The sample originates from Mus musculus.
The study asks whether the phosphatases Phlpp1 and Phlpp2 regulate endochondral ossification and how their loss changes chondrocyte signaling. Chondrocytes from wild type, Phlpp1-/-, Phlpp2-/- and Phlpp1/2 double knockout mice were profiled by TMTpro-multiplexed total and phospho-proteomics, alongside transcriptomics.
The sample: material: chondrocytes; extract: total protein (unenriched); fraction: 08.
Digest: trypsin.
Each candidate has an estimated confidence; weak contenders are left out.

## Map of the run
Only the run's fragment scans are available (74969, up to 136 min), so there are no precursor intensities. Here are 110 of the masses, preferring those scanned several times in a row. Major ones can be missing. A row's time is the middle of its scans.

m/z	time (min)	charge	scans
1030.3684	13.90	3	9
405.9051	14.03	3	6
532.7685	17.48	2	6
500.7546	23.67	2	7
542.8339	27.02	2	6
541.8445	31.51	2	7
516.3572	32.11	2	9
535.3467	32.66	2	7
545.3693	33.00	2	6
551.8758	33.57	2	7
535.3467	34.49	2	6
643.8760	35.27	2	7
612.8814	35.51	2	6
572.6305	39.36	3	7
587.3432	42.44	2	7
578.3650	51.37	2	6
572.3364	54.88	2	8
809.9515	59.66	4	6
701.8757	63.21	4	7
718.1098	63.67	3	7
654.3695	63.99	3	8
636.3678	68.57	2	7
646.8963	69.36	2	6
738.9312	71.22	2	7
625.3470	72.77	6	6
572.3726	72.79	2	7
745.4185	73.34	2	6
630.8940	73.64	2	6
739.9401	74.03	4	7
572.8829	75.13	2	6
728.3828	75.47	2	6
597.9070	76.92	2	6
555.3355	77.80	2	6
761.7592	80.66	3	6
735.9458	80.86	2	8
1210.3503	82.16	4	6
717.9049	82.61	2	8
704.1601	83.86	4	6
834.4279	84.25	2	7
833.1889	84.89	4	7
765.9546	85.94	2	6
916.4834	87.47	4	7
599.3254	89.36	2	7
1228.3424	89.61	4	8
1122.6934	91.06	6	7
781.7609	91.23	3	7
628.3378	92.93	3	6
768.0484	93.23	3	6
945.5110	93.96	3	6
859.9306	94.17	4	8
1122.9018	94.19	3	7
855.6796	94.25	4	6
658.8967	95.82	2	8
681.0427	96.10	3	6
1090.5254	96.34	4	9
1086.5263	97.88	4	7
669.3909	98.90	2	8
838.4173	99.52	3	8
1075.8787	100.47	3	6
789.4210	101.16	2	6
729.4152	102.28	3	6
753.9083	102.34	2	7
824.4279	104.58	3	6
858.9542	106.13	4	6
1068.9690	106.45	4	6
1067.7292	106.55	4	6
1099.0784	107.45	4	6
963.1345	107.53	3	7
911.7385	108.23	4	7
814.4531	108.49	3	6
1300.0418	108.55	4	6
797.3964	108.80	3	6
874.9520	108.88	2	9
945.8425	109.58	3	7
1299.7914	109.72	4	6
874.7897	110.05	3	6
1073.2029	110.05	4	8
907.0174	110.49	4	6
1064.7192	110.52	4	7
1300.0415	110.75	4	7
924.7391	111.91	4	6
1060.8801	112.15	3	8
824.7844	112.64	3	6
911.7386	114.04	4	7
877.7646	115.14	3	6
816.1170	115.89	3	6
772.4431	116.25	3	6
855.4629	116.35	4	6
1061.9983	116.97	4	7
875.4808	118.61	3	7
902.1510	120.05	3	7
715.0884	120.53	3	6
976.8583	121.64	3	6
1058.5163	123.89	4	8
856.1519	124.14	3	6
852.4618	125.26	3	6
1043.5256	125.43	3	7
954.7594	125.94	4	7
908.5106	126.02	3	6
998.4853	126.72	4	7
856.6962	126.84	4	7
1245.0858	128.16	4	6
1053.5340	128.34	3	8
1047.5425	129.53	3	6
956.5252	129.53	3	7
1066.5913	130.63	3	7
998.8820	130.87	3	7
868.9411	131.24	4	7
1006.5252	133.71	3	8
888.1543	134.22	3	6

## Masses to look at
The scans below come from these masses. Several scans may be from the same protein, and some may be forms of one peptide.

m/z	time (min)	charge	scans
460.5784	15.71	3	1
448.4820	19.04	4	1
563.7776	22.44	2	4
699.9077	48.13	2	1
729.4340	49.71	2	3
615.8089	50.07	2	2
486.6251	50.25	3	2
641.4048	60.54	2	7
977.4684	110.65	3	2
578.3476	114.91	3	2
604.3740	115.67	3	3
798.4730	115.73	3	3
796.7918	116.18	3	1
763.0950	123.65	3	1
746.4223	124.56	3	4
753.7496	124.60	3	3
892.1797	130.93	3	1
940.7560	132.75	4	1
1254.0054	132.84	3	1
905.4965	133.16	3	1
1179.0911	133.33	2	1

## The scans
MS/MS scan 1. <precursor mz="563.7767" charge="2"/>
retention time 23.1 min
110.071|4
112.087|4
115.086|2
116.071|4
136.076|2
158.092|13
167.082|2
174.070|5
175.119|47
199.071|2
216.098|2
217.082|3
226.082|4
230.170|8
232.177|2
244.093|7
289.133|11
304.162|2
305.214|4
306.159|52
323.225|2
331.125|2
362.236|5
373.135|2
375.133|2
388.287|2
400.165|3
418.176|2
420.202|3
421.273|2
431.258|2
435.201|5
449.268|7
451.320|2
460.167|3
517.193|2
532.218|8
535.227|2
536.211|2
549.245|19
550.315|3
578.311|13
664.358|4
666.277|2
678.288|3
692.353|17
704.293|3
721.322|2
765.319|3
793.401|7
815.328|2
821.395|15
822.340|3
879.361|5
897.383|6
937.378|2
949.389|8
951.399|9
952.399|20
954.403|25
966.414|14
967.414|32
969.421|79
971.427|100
Annotated peaks: y1 = 175.119 | y2 = 306.159 | y3 = 435.201 | y4 = 549.245 | y5 = 678.288 | y6 = 765.319 | b1 = 362.236 | b2 = 449.268 | b3 = 578.311 | b4 = 692.353 | b5 = 821.395 | y1-NH3 = 158.092 | y2-NH3 = 289.133 | y3-NH3 = 418.176 | y4-NH3 = 532.218 | b2-H2O = 431.258 | a2 = 421.273 | a3 = 550.315 | a4 = 664.358 | a5 = 793.401 | int SEN = 331.125 | int ENE = 373.135 | int NEM = 375.133 | int SENE = 460.167 | imm(R-NH3) = 112.087 | tag ion = 305.214
Interpretation: (+304.21)-GSENEMR
Assignment confidence: 99%
From: Arf-GAP with Rho-GAP domain, ANK repeat and PH domain-containing protein 1 (Arap1, Q4LDD4)

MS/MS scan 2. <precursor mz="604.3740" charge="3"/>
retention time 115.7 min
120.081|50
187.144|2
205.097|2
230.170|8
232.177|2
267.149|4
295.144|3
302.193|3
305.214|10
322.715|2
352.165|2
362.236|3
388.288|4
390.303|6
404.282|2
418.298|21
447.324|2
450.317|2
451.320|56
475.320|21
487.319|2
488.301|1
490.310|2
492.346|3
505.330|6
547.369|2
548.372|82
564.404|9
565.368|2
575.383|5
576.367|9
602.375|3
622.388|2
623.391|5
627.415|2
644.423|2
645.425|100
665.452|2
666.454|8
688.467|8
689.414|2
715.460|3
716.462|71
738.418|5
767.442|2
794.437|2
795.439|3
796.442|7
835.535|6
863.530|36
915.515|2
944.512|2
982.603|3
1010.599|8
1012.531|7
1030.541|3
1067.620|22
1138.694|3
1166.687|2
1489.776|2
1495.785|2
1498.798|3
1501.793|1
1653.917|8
Annotated peaks: y1 = 451.320 | y2 = 548.372 | y3 = 645.425 | b1 = 418.298 | b2 = 475.320 | b4 = 716.462 | b5 = 863.530 | b6 = 1010.599 | b7 = 1067.620 | b8 = 1166.687 | y3-H2O = 627.415 | a1 = 390.303 | a2 = 447.324 | a3 = 575.383 | a4 = 688.467 | a5 = 835.535 | a6 = 982.603 | a8 = 1138.694 | int FG = 205.097 | int FF-CO = 267.149 | int FF = 295.144 | int FFG = 352.165 | imm(F) = 120.081 | tag ion = 305.214
Interpretation: (+304.21)-IGQLFFGVPPK(+304.21)
Assignment confidence: 99%
From: Golgi to ER traffic protein 4 homolog (Get4, Q9D1H7)

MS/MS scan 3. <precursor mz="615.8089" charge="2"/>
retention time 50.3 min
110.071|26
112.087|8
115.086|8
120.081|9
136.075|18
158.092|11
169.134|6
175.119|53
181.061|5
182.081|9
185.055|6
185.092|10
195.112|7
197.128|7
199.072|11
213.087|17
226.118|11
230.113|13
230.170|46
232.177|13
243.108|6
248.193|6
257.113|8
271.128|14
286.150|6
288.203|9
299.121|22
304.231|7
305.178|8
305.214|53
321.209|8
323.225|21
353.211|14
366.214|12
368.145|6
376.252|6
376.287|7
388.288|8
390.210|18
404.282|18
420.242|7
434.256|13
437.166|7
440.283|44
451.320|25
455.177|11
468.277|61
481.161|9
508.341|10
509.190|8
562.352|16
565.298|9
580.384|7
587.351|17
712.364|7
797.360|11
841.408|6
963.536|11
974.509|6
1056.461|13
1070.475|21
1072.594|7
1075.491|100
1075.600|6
Annotated peaks: y1 = 175.119 | y3 = 390.210 | y6 = 797.360 | b1 = 434.256 | b2 = 565.298 | b3 = 712.364 | b4 = 841.408 | y1-NH3 = 158.092 | y2-NH3 = 286.150 | imm(R-NH3) = 112.087 | imm(F) = 120.081 | tag ion = 305.214
Interpretation: (+304.21)-EMFESQR
Assignment confidence: 90%
From: Forkhead box protein C1 (Foxc1, Q61572)

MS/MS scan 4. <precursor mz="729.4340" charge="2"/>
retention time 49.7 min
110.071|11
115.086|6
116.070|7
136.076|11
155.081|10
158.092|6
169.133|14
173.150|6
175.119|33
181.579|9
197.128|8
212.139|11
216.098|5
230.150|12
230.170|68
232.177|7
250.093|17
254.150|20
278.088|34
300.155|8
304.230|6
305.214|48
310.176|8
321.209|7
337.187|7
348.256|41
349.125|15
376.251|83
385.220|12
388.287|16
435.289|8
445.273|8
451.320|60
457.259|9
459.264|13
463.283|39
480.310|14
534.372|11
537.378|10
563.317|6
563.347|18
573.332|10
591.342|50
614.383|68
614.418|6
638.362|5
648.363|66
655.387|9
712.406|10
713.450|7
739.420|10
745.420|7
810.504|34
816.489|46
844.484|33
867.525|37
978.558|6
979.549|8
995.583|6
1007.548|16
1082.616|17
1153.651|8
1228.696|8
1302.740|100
Annotated peaks: y1 = 451.320 | y2 = 614.383 | y3 = 713.450 | y4 = 810.504 | y5 = 867.525 | y6 = 995.583 | y7 = 1082.616 | b1 = 376.251 | b2 = 463.283 | b3 = 591.342 | b4 = 648.363 | b5 = 745.420 | b6 = 844.484 | b7 = 1007.548 | y6-NH3 = 978.558 | b2-H2O = 445.273 | b3-H2O = 573.332 | a1 = 348.256 | a2 = 435.289 | a3 = 563.347 | a6 = 816.489 | a7 = 979.549 | int GP = 155.081 | int PV-CO = 169.133 | int PV = 197.128 | int SQ = 216.098 | int GPV = 254.150 | imm(Y) = 136.076 | tag ion = 305.214
Interpretation: (+304.21)-ASQGPVYK(+304.21)
Assignment confidence: 99%
From: Calcium-regulated heat stable protein 1 (Carhsp1, Q9CR86)

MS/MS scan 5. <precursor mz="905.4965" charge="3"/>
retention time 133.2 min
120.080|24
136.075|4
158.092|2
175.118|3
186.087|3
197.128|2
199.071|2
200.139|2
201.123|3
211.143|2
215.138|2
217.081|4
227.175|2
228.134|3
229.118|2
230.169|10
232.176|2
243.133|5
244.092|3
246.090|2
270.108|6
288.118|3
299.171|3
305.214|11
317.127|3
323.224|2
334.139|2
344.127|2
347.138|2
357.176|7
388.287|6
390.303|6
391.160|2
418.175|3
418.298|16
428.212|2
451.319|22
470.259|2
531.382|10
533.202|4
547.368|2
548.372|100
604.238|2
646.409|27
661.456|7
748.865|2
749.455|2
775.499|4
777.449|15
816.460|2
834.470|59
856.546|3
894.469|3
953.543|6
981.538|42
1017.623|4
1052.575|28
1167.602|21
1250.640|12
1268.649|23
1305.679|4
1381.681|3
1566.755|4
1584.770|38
Annotated peaks: y1 = 451.319 | y2 = 548.372 | y3 = 661.456 | y4 = 775.499 | y6 = 1017.623 | b1 = 418.298 | b2 = 531.382 | b3 = 646.409 | b4 = 777.449 | b5 = 834.470 | b6 = 981.538 | b7 = 1052.575 | b8 = 1167.602 | b9 = 1268.649 | b12 = 1584.770 | b5-H2O = 816.460 | b9-H2O = 1250.640 | b10-H2O = 1381.681 | b12-H2O = 1566.755 | a1 = 390.303 | a4 = 749.455 | a6 = 953.543 | int NA-CO = 158.092 | int NA = 186.087 | int DT-H2O = 199.071 | int NL-CO = 200.139 | int LD-CO = 201.123 | int LP = 211.143 | int IE-CO = 215.138 | int DT = 217.081 | int II = 227.175 | int NL = 228.134 | int LD = 229.118 | int IE = 243.133 | int EN = 244.092 | int MN = 246.090 | int ADT-H2O = 270.108 | int ADT = 288.118 | int NAI = 299.171 | int MNA = 317.127 | int FAD = 334.139 | int TMN = 347.138 | int IEN = 357.176 | int GFAD = 391.160 | int TMNA = 418.175 | int IIEN = 470.259 | imm(F) = 120.080 | tag ion = 305.214
Interpretation: (+304.21)-ILDMGFADTMNAIIENLPK(+304.21)
Assignment confidence: 99%
From: Probable ATP-dependent RNA helicase DDX10 (Ddx10, Q80Y44)

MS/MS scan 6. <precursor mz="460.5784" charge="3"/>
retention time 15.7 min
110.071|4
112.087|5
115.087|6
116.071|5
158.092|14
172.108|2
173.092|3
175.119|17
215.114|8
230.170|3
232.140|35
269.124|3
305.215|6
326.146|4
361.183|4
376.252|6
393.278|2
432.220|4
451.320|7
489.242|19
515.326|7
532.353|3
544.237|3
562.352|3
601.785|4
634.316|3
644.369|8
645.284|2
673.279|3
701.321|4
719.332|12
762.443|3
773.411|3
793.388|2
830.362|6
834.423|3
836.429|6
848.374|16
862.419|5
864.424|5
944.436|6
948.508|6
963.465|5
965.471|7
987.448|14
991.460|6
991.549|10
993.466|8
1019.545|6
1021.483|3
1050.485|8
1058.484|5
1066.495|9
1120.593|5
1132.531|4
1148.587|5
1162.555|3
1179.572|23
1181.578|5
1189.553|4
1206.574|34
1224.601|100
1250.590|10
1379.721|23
Annotated peaks: y1 = 175.119 | y2 = 232.140 | y3 = 361.183 | y4 = 432.220 | y5 = 489.242 | y7 = 719.332 | y8 = 848.374 | b1 = 376.252 | b2 = 532.353 | b6 = 948.508 | b7 = 1019.545 | b8 = 1148.587 | y1-NH3 = 158.092 | y2-NH3 = 215.114 | y7-H2O = 701.321 | y8-H2O = 830.362 | y9-NH3 = 987.448 | b2-NH3 = 515.326 | b3-NH3 = 644.369 | b4-NH3 = 773.411 | a7 = 991.549 | a8 = 1120.593 | prec = 1379.721 | imm(R-NH3) = 112.087 | tag ion = 305.215
Interpretation: (+304.21)-AREETGAEGR
Assignment confidence: 99%
From: Acetyl-coenzyme A synthetase, cytoplasmic (Acss2, Q9QXG4)

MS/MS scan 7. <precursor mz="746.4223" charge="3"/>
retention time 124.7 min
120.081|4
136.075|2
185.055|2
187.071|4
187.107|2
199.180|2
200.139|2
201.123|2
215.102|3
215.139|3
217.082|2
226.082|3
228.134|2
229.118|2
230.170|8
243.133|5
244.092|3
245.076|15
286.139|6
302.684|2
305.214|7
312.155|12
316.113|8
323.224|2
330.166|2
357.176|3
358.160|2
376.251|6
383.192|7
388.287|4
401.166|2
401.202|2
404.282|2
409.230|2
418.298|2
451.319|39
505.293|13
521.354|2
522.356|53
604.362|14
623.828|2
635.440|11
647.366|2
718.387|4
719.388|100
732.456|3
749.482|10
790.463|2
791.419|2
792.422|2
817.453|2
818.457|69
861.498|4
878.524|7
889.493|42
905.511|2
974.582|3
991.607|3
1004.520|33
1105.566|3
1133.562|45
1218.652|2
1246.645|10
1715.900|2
Annotated peaks: y1 = 451.319 | y2 = 522.356 | y3 = 635.440 | y4 = 749.482 | y5 = 878.524 | y6 = 991.607 | y12++ = 817.453 | b1 = 376.251 | b2 = 505.293 | b3 = 604.362 | b4 = 719.388 | b5 = 818.457 | b6 = 889.493 | b7 = 1004.520 | b8 = 1133.562 | b9 = 1246.645 | b13 = 1715.900 | y4-NH3 = 732.456 | y5-NH3 = 861.498 | y6-NH3 = 974.582 | a5 = 790.463 | a8 = 1105.566 | a9 = 1218.652 | int AD = 187.071 | int VD-CO = 187.107 | int NL-CO = 200.139 | int EV-CO = 201.123 | int VD = 215.102 | int EL-CO = 215.139 | int DE-CO = 217.082 | int EN-H2O = 226.082 | int NL = 228.134 | int EV = 229.118 | int EL = 243.133 | int EN = 244.092 | int DE = 245.076 | int DVA = 286.139 | int ADE = 316.113 | int LEN = 357.176 | int DEL = 358.160 | int DVAD = 401.166 | tag ion = 305.214
Interpretation: (+304.21)-AEVDVADELLENLAK(+304.21)
Assignment confidence: 99%
From: Golgi to ER traffic protein 4 homolog (Get4, Q9D1H7)

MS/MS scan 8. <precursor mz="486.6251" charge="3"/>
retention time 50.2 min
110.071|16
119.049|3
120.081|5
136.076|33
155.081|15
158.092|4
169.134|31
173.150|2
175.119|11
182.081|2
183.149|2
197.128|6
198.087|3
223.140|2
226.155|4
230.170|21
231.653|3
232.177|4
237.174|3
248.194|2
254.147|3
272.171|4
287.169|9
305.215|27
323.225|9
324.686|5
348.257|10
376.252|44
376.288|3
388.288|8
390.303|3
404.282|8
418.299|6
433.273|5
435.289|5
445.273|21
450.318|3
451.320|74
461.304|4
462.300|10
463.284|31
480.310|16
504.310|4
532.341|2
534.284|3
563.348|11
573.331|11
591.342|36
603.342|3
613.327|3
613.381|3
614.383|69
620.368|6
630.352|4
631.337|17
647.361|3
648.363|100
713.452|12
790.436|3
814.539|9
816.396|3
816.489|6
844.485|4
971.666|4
Same neutral mass as scan 4, in a different charge state and at about the same time. Recurring here: scan 4's b1, b2, b3, b4, b6, y1, y2 and y3.
Annotated peaks: y1 = 451.320 | y2 = 614.383 | y3 = 713.452 | b1 = 376.252 | b2 = 463.284 | b3 = 591.342 | b4 = 648.363 | b6 = 844.485 | b2-H2O = 445.273 | b3-H2O = 573.331 | b4-H2O = 630.352 | b4-NH3 = 631.337 | a1 = 348.257 | a2 = 435.289 | a3 = 563.348 | a4 = 620.368 | a6 = 816.489 | int GP = 155.081 | int PV-CO = 169.134 | int PV = 197.128 | imm(Y) = 136.076 | tag ion = 305.215
Interpretation: (+304.21)-ASQGPVYK(+304.21)
Assignment confidence: 99%
From: Calcium-regulated heat stable protein 1 (Carhsp1, Q9CR86)

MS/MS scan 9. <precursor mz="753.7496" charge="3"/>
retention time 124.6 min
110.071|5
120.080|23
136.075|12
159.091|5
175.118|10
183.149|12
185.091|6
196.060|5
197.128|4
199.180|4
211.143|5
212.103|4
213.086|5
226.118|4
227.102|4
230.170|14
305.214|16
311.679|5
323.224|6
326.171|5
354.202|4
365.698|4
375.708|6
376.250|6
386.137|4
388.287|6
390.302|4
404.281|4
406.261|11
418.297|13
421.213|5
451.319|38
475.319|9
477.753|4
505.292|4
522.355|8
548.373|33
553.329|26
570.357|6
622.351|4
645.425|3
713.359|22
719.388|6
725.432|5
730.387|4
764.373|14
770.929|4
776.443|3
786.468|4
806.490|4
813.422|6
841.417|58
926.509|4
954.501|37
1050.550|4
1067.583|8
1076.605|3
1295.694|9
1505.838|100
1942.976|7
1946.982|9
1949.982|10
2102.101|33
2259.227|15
Annotated peaks: y1 = 451.319 | y2 = 522.355 | y11++ = 770.929 | b1 = 376.250 | b2 = 505.292 | b4 = 719.388 | prec = 2259.227 | tag ion = 305.214
Interpretation: (+304.21)-AEVDVADELLENLAK(+304.21) with a sodium ion in place of a proton (+21.982 Da); the site is not settled
Assignment confidence: 30%
Lower-ranked matches: something unlisted, 70%
From: Golgi to ER traffic protein 4 homolog (Get4, Q9D1H7), if the peptide is right

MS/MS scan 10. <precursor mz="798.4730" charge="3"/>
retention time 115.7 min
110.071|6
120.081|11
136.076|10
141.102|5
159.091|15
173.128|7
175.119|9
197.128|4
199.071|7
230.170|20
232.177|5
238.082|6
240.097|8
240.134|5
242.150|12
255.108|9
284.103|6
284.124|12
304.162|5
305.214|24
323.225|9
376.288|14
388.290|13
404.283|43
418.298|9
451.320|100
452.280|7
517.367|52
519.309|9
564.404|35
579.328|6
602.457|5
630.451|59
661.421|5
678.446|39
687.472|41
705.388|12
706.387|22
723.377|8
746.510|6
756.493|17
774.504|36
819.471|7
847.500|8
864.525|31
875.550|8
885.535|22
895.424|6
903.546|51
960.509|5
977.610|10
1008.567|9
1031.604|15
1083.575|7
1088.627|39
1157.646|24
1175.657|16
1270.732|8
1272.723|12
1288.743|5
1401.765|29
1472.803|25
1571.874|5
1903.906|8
Annotated peaks: y1 = 451.320 | y2 = 564.404 | y3 = 678.446 | y4 = 864.525 | y5 = 977.610 | b1 = 404.283 | b2 = 517.367 | b3 = 630.451 | b4 = 687.472 | b5 = 774.504 | b6 = 903.546 | b7 = 1031.604 | b8 = 1088.627 | b9 = 1175.657 | b10 = 1288.743 | y3-NH3 = 661.421 | y4-NH3 = 847.500 | b5-H2O = 756.493 | b6-H2O = 885.535 | b9-H2O = 1157.646 | b10-H2O = 1270.732 | a1 = 376.288 | a3 = 602.457 | a5 = 746.510 | a6 = 875.550 | int LQ = 242.150 | imm(W) = 159.091 | tag ion = 305.214
Interpretation: (+304.21)-VLLGSEQGSLQLWNIK(+304.21)
Assignment confidence: 99%
From: WD repeat domain 36 (Wdr36, Q3TAQ9)

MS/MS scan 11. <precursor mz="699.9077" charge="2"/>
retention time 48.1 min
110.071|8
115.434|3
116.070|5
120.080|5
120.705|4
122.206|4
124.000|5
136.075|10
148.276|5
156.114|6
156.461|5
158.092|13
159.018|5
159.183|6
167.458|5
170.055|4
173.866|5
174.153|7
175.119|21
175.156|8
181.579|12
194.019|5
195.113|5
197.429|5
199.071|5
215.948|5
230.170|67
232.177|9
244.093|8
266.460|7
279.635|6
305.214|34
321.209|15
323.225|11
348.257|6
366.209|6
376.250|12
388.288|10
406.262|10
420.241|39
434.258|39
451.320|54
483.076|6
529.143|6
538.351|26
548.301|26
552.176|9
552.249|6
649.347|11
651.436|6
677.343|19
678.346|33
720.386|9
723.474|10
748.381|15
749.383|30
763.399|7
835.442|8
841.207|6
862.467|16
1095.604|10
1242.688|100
Annotated peaks: y1 = 451.320 | y2 = 538.351 | y3 = 651.436 | b1 = 434.258 | b2 = 548.301 | b3 = 677.343 | b4 = 748.381 | a1 = 406.262 | a3 = 649.347 | a4 = 720.386 | tag ion = 305.214
Interpretation: (+304.21)-ENEALSK(+304.21)
Assignment confidence: 80%
Lower-ranked matches: something unlisted, 20%
From: Probable ATP-dependent RNA helicase DDX10 (Ddx10, Q80Y44), if the peptide is right

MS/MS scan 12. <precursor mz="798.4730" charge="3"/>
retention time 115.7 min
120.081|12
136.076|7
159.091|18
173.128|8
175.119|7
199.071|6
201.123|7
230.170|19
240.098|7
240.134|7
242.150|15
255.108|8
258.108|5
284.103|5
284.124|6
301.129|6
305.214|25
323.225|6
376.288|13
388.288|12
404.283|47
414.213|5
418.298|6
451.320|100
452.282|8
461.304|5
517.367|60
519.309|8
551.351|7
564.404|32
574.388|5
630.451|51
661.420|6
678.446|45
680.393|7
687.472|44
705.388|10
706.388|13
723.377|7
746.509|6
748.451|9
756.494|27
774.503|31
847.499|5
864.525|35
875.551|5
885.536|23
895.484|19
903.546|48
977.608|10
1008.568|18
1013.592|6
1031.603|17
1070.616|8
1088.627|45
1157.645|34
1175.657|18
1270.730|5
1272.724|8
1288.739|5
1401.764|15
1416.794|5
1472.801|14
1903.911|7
The same precursor as scan 10 and at about the same time. Recurring here: scan 10's b8, b9, b10, y1, y2, y3, y4 and y5.
Annotated peaks: y1 = 451.320 | y2 = 564.404 | y3 = 678.446 | y4 = 864.525 | y5 = 977.608 | b1 = 404.283 | b2 = 517.367 | b3 = 630.451 | b4 = 687.472 | b5 = 774.503 | b6 = 903.546 | b7 = 1031.603 | b8 = 1088.627 | b9 = 1175.657 | b10 = 1288.739 | b11 = 1416.794 | y3-NH3 = 661.420 | y4-NH3 = 847.499 | b5-H2O = 756.494 | b6-H2O = 885.536 | b7-H2O = 1013.592 | b8-H2O = 1070.616 | b9-H2O = 1157.645 | b10-H2O = 1270.730 | a1 = 376.288 | a5 = 746.509 | a6 = 875.551 | int SL-CO = 173.128 | int SL = 201.123 | int EQ-H2O = 240.098 | int LQ = 242.150 | int EQ = 258.108 | int WN = 301.129 | int LWN = 414.213 | imm(W) = 159.091 | tag ion = 305.214
Interpretation: (+304.21)-VLLGSEQGSLQLWNIK(+304.21)
Assignment confidence: 99%
From: WD repeat domain 36 (Wdr36, Q3TAQ9)
Another precursor seems to contribute: (+304.21)-FVETNLFLEEIQIK(+304.21)EPAEK(+304.21), 4+, precursor 798.21. Ions: b2 = 551.351 | b3 = 680.393 | y4 = 748.451 | b5 = 895.484 | b6 = 1008.568

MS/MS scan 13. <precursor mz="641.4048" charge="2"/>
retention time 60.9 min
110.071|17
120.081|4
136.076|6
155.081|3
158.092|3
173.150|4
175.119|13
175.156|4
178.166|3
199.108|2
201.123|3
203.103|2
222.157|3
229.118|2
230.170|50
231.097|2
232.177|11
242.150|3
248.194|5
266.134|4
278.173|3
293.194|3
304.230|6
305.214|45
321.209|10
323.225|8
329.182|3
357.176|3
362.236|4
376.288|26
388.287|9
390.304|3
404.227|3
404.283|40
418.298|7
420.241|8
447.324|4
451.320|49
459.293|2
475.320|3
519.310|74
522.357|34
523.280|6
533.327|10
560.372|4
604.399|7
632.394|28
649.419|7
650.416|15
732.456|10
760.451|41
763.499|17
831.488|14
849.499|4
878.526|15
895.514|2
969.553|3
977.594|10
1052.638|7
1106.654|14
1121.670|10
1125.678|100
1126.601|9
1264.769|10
Annotated peaks: y1 = 451.320 | y2 = 522.357 | y4 = 650.416 | y5 = 763.499 | b1 = 420.241 | b2 = 519.310 | b3 = 632.394 | b5 = 760.451 | b6 = 831.488 | a3 = 604.399 | a5 = 732.456 | int LGA = 242.150 | tag ion = 305.214
Interpretation: (+304.21)-DVLGAAK(+304.21)
Assignment confidence: 80%
Lower-ranked matches: something unlisted, 20%
From: Probable ATP-dependent RNA helicase DDX10 (Ddx10, Q80Y44), if the peptide is right

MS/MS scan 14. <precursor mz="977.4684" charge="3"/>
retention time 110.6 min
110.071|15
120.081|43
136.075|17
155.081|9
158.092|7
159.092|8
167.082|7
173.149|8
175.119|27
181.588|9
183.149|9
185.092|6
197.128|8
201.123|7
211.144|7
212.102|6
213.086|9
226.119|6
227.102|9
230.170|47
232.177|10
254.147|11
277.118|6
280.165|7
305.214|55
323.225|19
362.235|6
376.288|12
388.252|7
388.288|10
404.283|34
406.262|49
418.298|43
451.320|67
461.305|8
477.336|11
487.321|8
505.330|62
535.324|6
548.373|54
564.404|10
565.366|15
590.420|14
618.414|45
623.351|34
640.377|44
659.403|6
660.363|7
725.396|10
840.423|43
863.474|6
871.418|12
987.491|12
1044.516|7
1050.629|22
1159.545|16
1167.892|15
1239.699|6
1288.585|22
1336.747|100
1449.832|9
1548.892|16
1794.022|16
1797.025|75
Annotated peaks: y1 = 451.320 | y2 = 548.373 | y5 = 863.474 | b1 = 418.298 | b2 = 565.366 | b3 = 725.396 | b4 = 840.423 | b5 = 987.491 | b6 = 1044.516 | b7 = 1159.545 | b8 = 1288.585 | y3-H2O = 659.403 | imm(F) = 120.081 | tag ion = 305.214
Interpretation: (+304.21)-LFC(+57.02)DFGDEFEVSDTTGEEPK(+304.21)
Assignment confidence: 99%
From: Ubiquitin-like modifier-activating enzyme 6 (Uba6, Q8C7R4)

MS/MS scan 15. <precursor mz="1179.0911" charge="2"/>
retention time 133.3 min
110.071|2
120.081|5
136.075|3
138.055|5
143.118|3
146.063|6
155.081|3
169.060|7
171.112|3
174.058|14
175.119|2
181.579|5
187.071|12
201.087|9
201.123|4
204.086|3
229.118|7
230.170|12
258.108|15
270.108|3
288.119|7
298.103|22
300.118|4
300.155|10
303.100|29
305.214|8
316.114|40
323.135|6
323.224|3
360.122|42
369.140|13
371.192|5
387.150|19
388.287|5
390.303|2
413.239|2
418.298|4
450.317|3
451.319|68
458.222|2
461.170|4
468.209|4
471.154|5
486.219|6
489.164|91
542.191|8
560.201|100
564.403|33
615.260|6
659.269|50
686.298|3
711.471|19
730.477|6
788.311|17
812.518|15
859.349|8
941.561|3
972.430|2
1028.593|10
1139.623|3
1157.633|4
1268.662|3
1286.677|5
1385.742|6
Annotated peaks: y1 = 451.319 | y2 = 564.403 | y3 = 711.471 | y4 = 812.518 | y5 = 941.561 | y6 = 1028.593 | y7 = 1157.633 | y8 = 1286.677 | y9 = 1385.742 | b1 = 174.058 | b2 = 303.100 | b3 = 360.122 | b4 = 489.164 | b5 = 560.201 | b6 = 659.269 | b7 = 788.311 | b8 = 859.349 | b9 = 972.430 | y7-H2O = 1139.623 | y8-H2O = 1268.662 | b4-H2O = 471.154 | b5-H2O = 542.191 | a1 = 146.063 | a4 = 461.170 | int AV-CO = 143.118 | int EG-H2O = 169.060 | int AV = 171.112 | int EG = 187.071 | int EA = 201.087 | int VE-CO = 201.123 | int VE = 229.118 | int GEA = 258.108 | int EGE-H2O = 298.103 | int EAV = 300.155 | int EGE = 316.114 | int AVEA = 371.192 | int EGEA = 387.150 | int VEAI = 413.239 | imm(F) = 120.081 | tag ion = 305.214
Interpretation: (+42.01)-MEGEAVEAIVEESETFIK(+304.21)
Assignment confidence: 99%
From: Transcriptional repressor CTCF (Ctcf, Q61164)

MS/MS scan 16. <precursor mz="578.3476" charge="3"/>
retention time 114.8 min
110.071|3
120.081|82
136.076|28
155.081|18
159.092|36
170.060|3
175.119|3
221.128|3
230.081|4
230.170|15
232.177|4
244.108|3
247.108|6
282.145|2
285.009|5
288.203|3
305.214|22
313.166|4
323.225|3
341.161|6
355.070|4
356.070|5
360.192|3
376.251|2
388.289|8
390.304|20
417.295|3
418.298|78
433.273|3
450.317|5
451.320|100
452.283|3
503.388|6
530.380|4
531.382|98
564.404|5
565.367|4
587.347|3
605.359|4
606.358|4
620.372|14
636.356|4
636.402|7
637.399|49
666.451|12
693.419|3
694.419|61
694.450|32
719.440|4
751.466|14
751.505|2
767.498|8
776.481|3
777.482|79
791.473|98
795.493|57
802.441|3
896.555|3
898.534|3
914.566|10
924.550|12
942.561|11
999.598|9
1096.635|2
Annotated peaks: y1 = 451.320 | y2 = 637.399 | y3 = 694.419 | y4 = 791.473 | b1 = 418.298 | b2 = 531.382 | b3 = 694.450 | b4 = 795.493 | b5 = 942.561 | b7 = 1096.635 | y2-NH3 = 620.372 | b4-H2O = 777.482 | b5-H2O = 924.550 | a1 = 390.304 | a2 = 503.388 | a3 = 666.451 | a4 = 767.498 | a5 = 914.566 | int PG = 155.081 | int GW = 244.108 | int PGW = 341.161 | imm(F) = 120.081 | imm(Y) = 136.076 | imm(W) = 159.092 | tag ion = 305.214
Interpretation: (+304.21)-LLYTFPGWK(+304.21)
Assignment confidence: 99%
From: WD repeat domain 36 (Wdr36, Q3TAQ9)

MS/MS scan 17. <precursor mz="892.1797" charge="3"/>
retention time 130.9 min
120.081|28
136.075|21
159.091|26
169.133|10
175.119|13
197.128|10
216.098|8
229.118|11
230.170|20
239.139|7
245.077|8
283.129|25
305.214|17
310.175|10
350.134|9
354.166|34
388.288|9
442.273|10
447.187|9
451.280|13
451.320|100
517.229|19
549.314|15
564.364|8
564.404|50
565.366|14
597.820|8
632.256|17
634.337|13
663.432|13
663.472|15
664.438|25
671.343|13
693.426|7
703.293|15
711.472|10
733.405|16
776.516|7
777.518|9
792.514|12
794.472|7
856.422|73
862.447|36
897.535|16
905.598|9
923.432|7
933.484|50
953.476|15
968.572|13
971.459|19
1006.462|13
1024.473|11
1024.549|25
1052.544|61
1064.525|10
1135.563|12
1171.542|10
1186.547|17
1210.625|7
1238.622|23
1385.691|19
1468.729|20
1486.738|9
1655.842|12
Annotated peaks: y1 = 451.320 | y2 = 564.404 | y3 = 663.472 | y4 = 792.514 | y5 = 905.598 | b1 = 442.273 | b3 = 671.343 | b5 = 856.422 | b6 = 953.476 | b7 = 1052.544 | b8 = 1238.622 | b9 = 1385.691 | b10 = 1486.738 | b10-H2O = 1468.729 | a7 = 1024.549 | a8 = 1210.625 | int PV-CO = 169.133 | int PV = 197.128 | int EV = 229.118 | imm(F) = 120.081 | imm(W) = 159.091 | tag ion = 305.214
Interpretation: (+304.21)-HNN(+0.98)GQPVWFTLGILEVLK(+304.21)
Assignment confidence: 85%
Lower-ranked matches: (+304.21)-HN(+0.98)NGQPVWFTLGILEVLK(+304.21), 10%
From: Peptidyl-prolyl cis-trans isomerase FKBP14 (Fkbp14, P59024)

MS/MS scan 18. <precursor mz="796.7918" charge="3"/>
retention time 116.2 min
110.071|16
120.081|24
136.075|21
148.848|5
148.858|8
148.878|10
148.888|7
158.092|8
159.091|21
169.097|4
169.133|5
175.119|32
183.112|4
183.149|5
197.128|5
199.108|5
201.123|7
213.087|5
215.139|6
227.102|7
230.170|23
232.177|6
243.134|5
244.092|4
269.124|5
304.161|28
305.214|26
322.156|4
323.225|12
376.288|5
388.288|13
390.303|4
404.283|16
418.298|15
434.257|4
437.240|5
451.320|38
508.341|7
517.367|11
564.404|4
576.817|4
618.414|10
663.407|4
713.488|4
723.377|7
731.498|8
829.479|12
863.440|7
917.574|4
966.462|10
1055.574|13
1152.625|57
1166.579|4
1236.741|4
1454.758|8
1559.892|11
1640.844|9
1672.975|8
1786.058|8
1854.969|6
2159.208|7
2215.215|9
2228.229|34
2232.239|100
Annotated peaks: y1 = 175.119 | y2 = 304.161 | y7 = 829.479 | y9 = 1055.574 | y10 = 1152.625 | y10++ = 576.817 | b1 = 404.283 | b2 = 517.367 | b3 = 618.414 | b4 = 731.498 | b5 = 917.574 | b7 = 1236.741 | b10 = 1559.892 | b11 = 1672.975 | b12 = 1786.058 | y1-NH3 = 158.092 | y12-NH3 = 1454.758 | y13-NH3 = 1640.844 | y15-NH3 = 1854.969 | b4-H2O = 713.488 | a1 = 376.288 | int PPEL = 437.240 | int PPELLL = 663.407 | imm(Y) = 136.075 | imm(W) = 159.091 | tag ion = 305.214
Interpretation: (+304.21)-VITLWYRPPELLLGEER
Assignment confidence: 99%
From: Cyclin-dependent kinase 13 (Cdk13, Q69ZA1) (or a close relative)

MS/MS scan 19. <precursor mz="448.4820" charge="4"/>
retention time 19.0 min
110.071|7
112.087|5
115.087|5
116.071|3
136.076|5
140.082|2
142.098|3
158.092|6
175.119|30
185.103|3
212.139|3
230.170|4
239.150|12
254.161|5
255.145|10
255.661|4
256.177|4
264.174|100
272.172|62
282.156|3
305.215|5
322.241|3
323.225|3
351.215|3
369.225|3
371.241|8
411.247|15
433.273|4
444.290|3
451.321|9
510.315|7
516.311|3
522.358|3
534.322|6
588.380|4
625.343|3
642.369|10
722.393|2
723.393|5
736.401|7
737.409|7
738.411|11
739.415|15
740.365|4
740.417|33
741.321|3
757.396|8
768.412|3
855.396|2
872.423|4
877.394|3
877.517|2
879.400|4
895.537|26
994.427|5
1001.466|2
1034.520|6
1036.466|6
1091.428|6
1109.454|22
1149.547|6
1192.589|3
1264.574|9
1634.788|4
Annotated peaks: y1 = 175.119 | y2 = 272.172 | y4++ = 264.174 | y5 = 642.369 | y6 = 757.396 | y7 = 872.423 | y8 = 1001.466 | b6 = 1034.520 | b7 = 1149.547 | b8 = 1264.574 | y1-NH3 = 158.092 | y2-H2O = 254.161 | y2-NH3 = 255.145 | y3-NH3 = 411.247 | y4-NH3 = 510.315 | y4-NH3++ = 255.661 | y5-NH3 = 625.343 | y6-NH3 = 740.365 | y7-NH3 = 855.396 | int VR = 256.177 | imm(R-NH3) = 112.087 | tag ion = 305.215
Interpretation: (+304.21)-RNNTEDDDVRPR
Assignment confidence: 99%
From: Probable ATP-dependent RNA helicase DDX10 (Ddx10, Q80Y44)

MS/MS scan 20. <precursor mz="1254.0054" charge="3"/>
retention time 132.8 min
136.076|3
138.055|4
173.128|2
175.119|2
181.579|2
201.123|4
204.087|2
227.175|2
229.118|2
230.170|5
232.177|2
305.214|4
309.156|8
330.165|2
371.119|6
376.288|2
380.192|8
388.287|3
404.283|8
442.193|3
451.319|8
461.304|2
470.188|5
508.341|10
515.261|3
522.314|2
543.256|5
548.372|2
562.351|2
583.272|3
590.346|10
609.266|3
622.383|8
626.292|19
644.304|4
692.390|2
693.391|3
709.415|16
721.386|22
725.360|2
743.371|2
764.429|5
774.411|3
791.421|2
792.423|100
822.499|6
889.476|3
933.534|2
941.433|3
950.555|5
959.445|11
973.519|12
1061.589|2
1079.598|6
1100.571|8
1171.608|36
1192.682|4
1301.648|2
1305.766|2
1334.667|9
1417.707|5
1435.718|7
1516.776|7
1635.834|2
Annotated peaks: y1 = 451.319 | y2 = 508.341 | y3 = 622.383 | y4 = 709.415 | y5 = 822.499 | y6 = 950.555 | y7 = 1079.598 | y8 = 1192.682 | y9 = 1305.766 | b1 = 404.283 | b2 = 461.304 | b3 = 590.346 | b4 = 721.386 | b5 = 792.423 | b6 = 889.476 | b8 = 1100.571 | b9 = 1171.608 | b10 = 1334.667 | b11 = 1435.718 | b13 = 1635.834 | y4-NH3 = 692.390 | y6-NH3 = 933.534 | y7-H2O = 1061.589 | b5-H2O = 774.411 | b11-H2O = 1417.707 | b12-H2O = 1516.776 | a1 = 376.288 | a3 = 562.351 | a4 = 693.391 | a5 = 764.429 | int TV-CO = 173.128 | int TV = 201.123 | int II = 227.175 | int DL = 229.118 | int PPN = 309.156 | int TDL = 330.165 | int APPN = 380.192 | int PPNAY = 543.256 | int PPNAYT = 644.304 | imm(Y) = 136.076 | tag ion = 305.214
Interpretation: (+304.21)-VGEMAPPNAYTVTDLVEYSIIIEQLSNGK(+304.21)
Assignment confidence: 99%
From: Dolichyl-diphosphooligosaccharide--protein glycosyltransferase 48 kDa subunit (Ddost, O54734)

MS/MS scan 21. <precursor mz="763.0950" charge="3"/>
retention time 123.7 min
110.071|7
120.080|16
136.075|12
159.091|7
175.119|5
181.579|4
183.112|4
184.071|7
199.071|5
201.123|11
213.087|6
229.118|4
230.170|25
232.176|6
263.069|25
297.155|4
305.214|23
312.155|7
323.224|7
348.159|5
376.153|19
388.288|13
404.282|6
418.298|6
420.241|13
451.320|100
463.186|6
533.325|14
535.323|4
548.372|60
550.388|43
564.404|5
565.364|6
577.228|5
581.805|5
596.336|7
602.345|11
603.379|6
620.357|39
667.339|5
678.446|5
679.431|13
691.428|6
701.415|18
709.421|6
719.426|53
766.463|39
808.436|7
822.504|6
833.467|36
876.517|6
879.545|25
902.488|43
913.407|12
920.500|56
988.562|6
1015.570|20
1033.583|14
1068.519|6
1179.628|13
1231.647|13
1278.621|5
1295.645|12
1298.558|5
Annotated peaks: y1 = 451.320 | y2 = 550.388 | y3 = 679.431 | y4 = 766.463 | y5 = 879.545 | b1 = 420.241 | b2 = 533.325 | b3 = 620.357 | b4 = 719.426 | b5 = 833.467 | b6 = 920.500 | b7 = 1033.583 | b9 = 1295.645 | b3-H2O = 602.345 | b4-H2O = 701.415 | b6-H2O = 902.488 | b7-H2O = 1015.570 | b9-CH4SO = 1231.647 | b9-NH3 = 1278.621 | a4 = 691.428 | int LS-H2O = 183.112 | int LS = 201.123 | int DI = 229.118 | int M(+15.99)D = 263.069 | int SLM(+15.99) = 348.159 | int LM(+15.99)D = 376.153 | int SLM(+15.99)D = 463.186 | tag ion = 305.214
Interpretation: (+304.21)-DLSVNSLM(+15.99)DILSEVK(+304.21)
Assignment confidence: 99%
From: Ubiquitin-like modifier-activating enzyme 6 (Uba6, Q8C7R4)

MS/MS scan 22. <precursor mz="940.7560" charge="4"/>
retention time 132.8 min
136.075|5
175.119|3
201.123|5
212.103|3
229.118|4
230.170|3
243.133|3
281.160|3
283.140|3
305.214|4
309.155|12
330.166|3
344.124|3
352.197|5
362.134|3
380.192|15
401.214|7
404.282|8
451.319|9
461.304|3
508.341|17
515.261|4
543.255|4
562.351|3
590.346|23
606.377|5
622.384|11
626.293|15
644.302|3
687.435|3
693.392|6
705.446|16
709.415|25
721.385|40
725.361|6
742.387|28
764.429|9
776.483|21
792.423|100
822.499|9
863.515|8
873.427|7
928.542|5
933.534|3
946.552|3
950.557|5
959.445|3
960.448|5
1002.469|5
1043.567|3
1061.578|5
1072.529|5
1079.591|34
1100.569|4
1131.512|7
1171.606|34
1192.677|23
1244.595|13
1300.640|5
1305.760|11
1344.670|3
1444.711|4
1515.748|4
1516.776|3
The same neutral mass as scan 20, in a different charge state and at about the same time. The peaks in common include that scan's y2, y3, y4, y5, y6, y7, y8 and y9.
Annotated peaks: y1 = 451.319 | y2 = 508.341 | y3 = 622.384 | y4 = 709.415 | y5 = 822.499 | y6 = 950.557 | y7 = 1079.591 | y8 = 1192.677 | y9 = 1305.760 | b1 = 404.282 | b2 = 461.304 | b3 = 590.346 | b4 = 721.385 | b5 = 792.423 | b8 = 1100.569 | b9 = 1171.606 | y6-NH3 = 933.534 | b12-H2O = 1516.776 | a3 = 562.351 | a4 = 693.392 | a5 = 764.429 | int TV = 201.123 | int PN = 212.103 | int DL = 229.118 | int IE = 243.133 | int PNA = 283.140 | int PPN = 309.155 | int TDL = 330.166 | int APPN = 380.192 | int PPNAY = 543.255 | int PPNAYT = 644.302 | imm(Y) = 136.075 | tag ion = 305.214
Interpretation: (+304.21)-VGEMAPPNAYTVTDLVEYSIIIEQLSNGK(+304.21)
Assignment confidence: 99%
From: Dolichyl-diphosphooligosaccharide--protein glycosyltransferase 48 kDa subunit (Ddost, O54734)

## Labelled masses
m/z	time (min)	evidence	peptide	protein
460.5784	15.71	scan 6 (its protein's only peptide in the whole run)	(+304.21)-AREETGAEGR	Acss2 (rests on one peptide)
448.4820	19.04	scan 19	(+304.21)-RNNTEDDDVRPR	Ddx10
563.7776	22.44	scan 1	(+304.21)-GSENEMR	Arap1
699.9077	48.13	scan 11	(+304.21)-ENEALSK(+304.21) (uncertain)	Ddx10, if the peptide is right
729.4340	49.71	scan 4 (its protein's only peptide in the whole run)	(+304.21)-ASQGPVYK(+304.21)	Carhsp1 (rests on one peptide)
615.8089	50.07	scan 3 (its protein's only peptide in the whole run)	(+304.21)-EMFESQR	Foxc1 (rests on one peptide)
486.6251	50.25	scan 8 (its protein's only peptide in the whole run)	(+304.21)-ASQGPVYK(+304.21)	Carhsp1 (rests on one peptide)
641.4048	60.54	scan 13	(+304.21)-DVLGAAK(+304.21) (uncertain)	Ddx10, if the peptide is right
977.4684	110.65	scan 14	(+304.21)-LFC(+57.02)DFGDEFEVSDTTGEEPK(+304.21)	Uba6
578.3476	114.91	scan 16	(+304.21)-LLYTFPGWK(+304.21)	Wdr36
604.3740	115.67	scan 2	(+304.21)-IGQLFFGVPPK(+304.21)	Get4
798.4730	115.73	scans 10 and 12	(+304.21)-VLLGSEQGSLQLWNIK(+304.21)	Wdr36
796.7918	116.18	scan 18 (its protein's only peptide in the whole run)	(+304.21)-VITLWYRPPELLLGEER	Cdk13 (or a close relative) (rests on one peptide)
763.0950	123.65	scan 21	(+304.21)-DLSVNSLM(+15.99)DILSEVK(+304.21)	Uba6
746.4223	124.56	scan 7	(+304.21)-AEVDVADELLENLAK(+304.21)	Get4
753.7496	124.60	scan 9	(+304.21)-AEVDVADELLENLAK(+304.21) and a sodium ion in place of a proton (+21.982 Da), position not fixed by the fragments (only a guess)	Get4, if the peptide is right
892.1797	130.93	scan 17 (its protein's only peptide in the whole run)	(+304.21)-HNN(+0.98)GQPVWFTLGILEVLK(+304.21) (site uncertain)	Fkbp14 (rests on one peptide)
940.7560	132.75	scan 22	(+304.21)-VGEMAPPNAYTVTDLVEYSIIIEQLSNGK(+304.21)	Ddost
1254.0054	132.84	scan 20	(+304.21)-VGEMAPPNAYTVTDLVEYSIIIEQLSNGK(+304.21)	Ddost
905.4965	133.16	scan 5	(+304.21)-ILDMGFADTMNAIIENLPK(+304.21)	Ddx10
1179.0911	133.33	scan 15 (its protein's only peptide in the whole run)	(+42.01)-MEGEAVEAIVEESETFIK(+304.21)	Ctcf (rests on one peptide)

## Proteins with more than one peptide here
- Scans 2 and 7: 2 peptides of Golgi to ER traffic protein 4 homolog (Get4, Q9D1H7). These scans cover residues 96-110 and 279-289 of its 327 residues. Scan 9 may belong here too.
- Scans 5 and 19: 2 peptides of Probable ATP-dependent RNA helicase DDX10 (Ddx10, Q80Y44). These scans cover residues 227-245 and 828-839 of its 875 residues. Scans 11 and 13 may belong here too.
- Scans 10, 12 and 16: 2 peptides of WD repeat domain 36 (Wdr36, Q3TAQ9). These scans cover residues 167-182 and 186-194 of its 899 residues.
- Scans 14 and 21: 2 peptides of Ubiquitin-like modifier-activating enzyme 6 (Uba6, Q8C7R4). These scans cover residues 195-214 and 777-791 of its 1053 residues.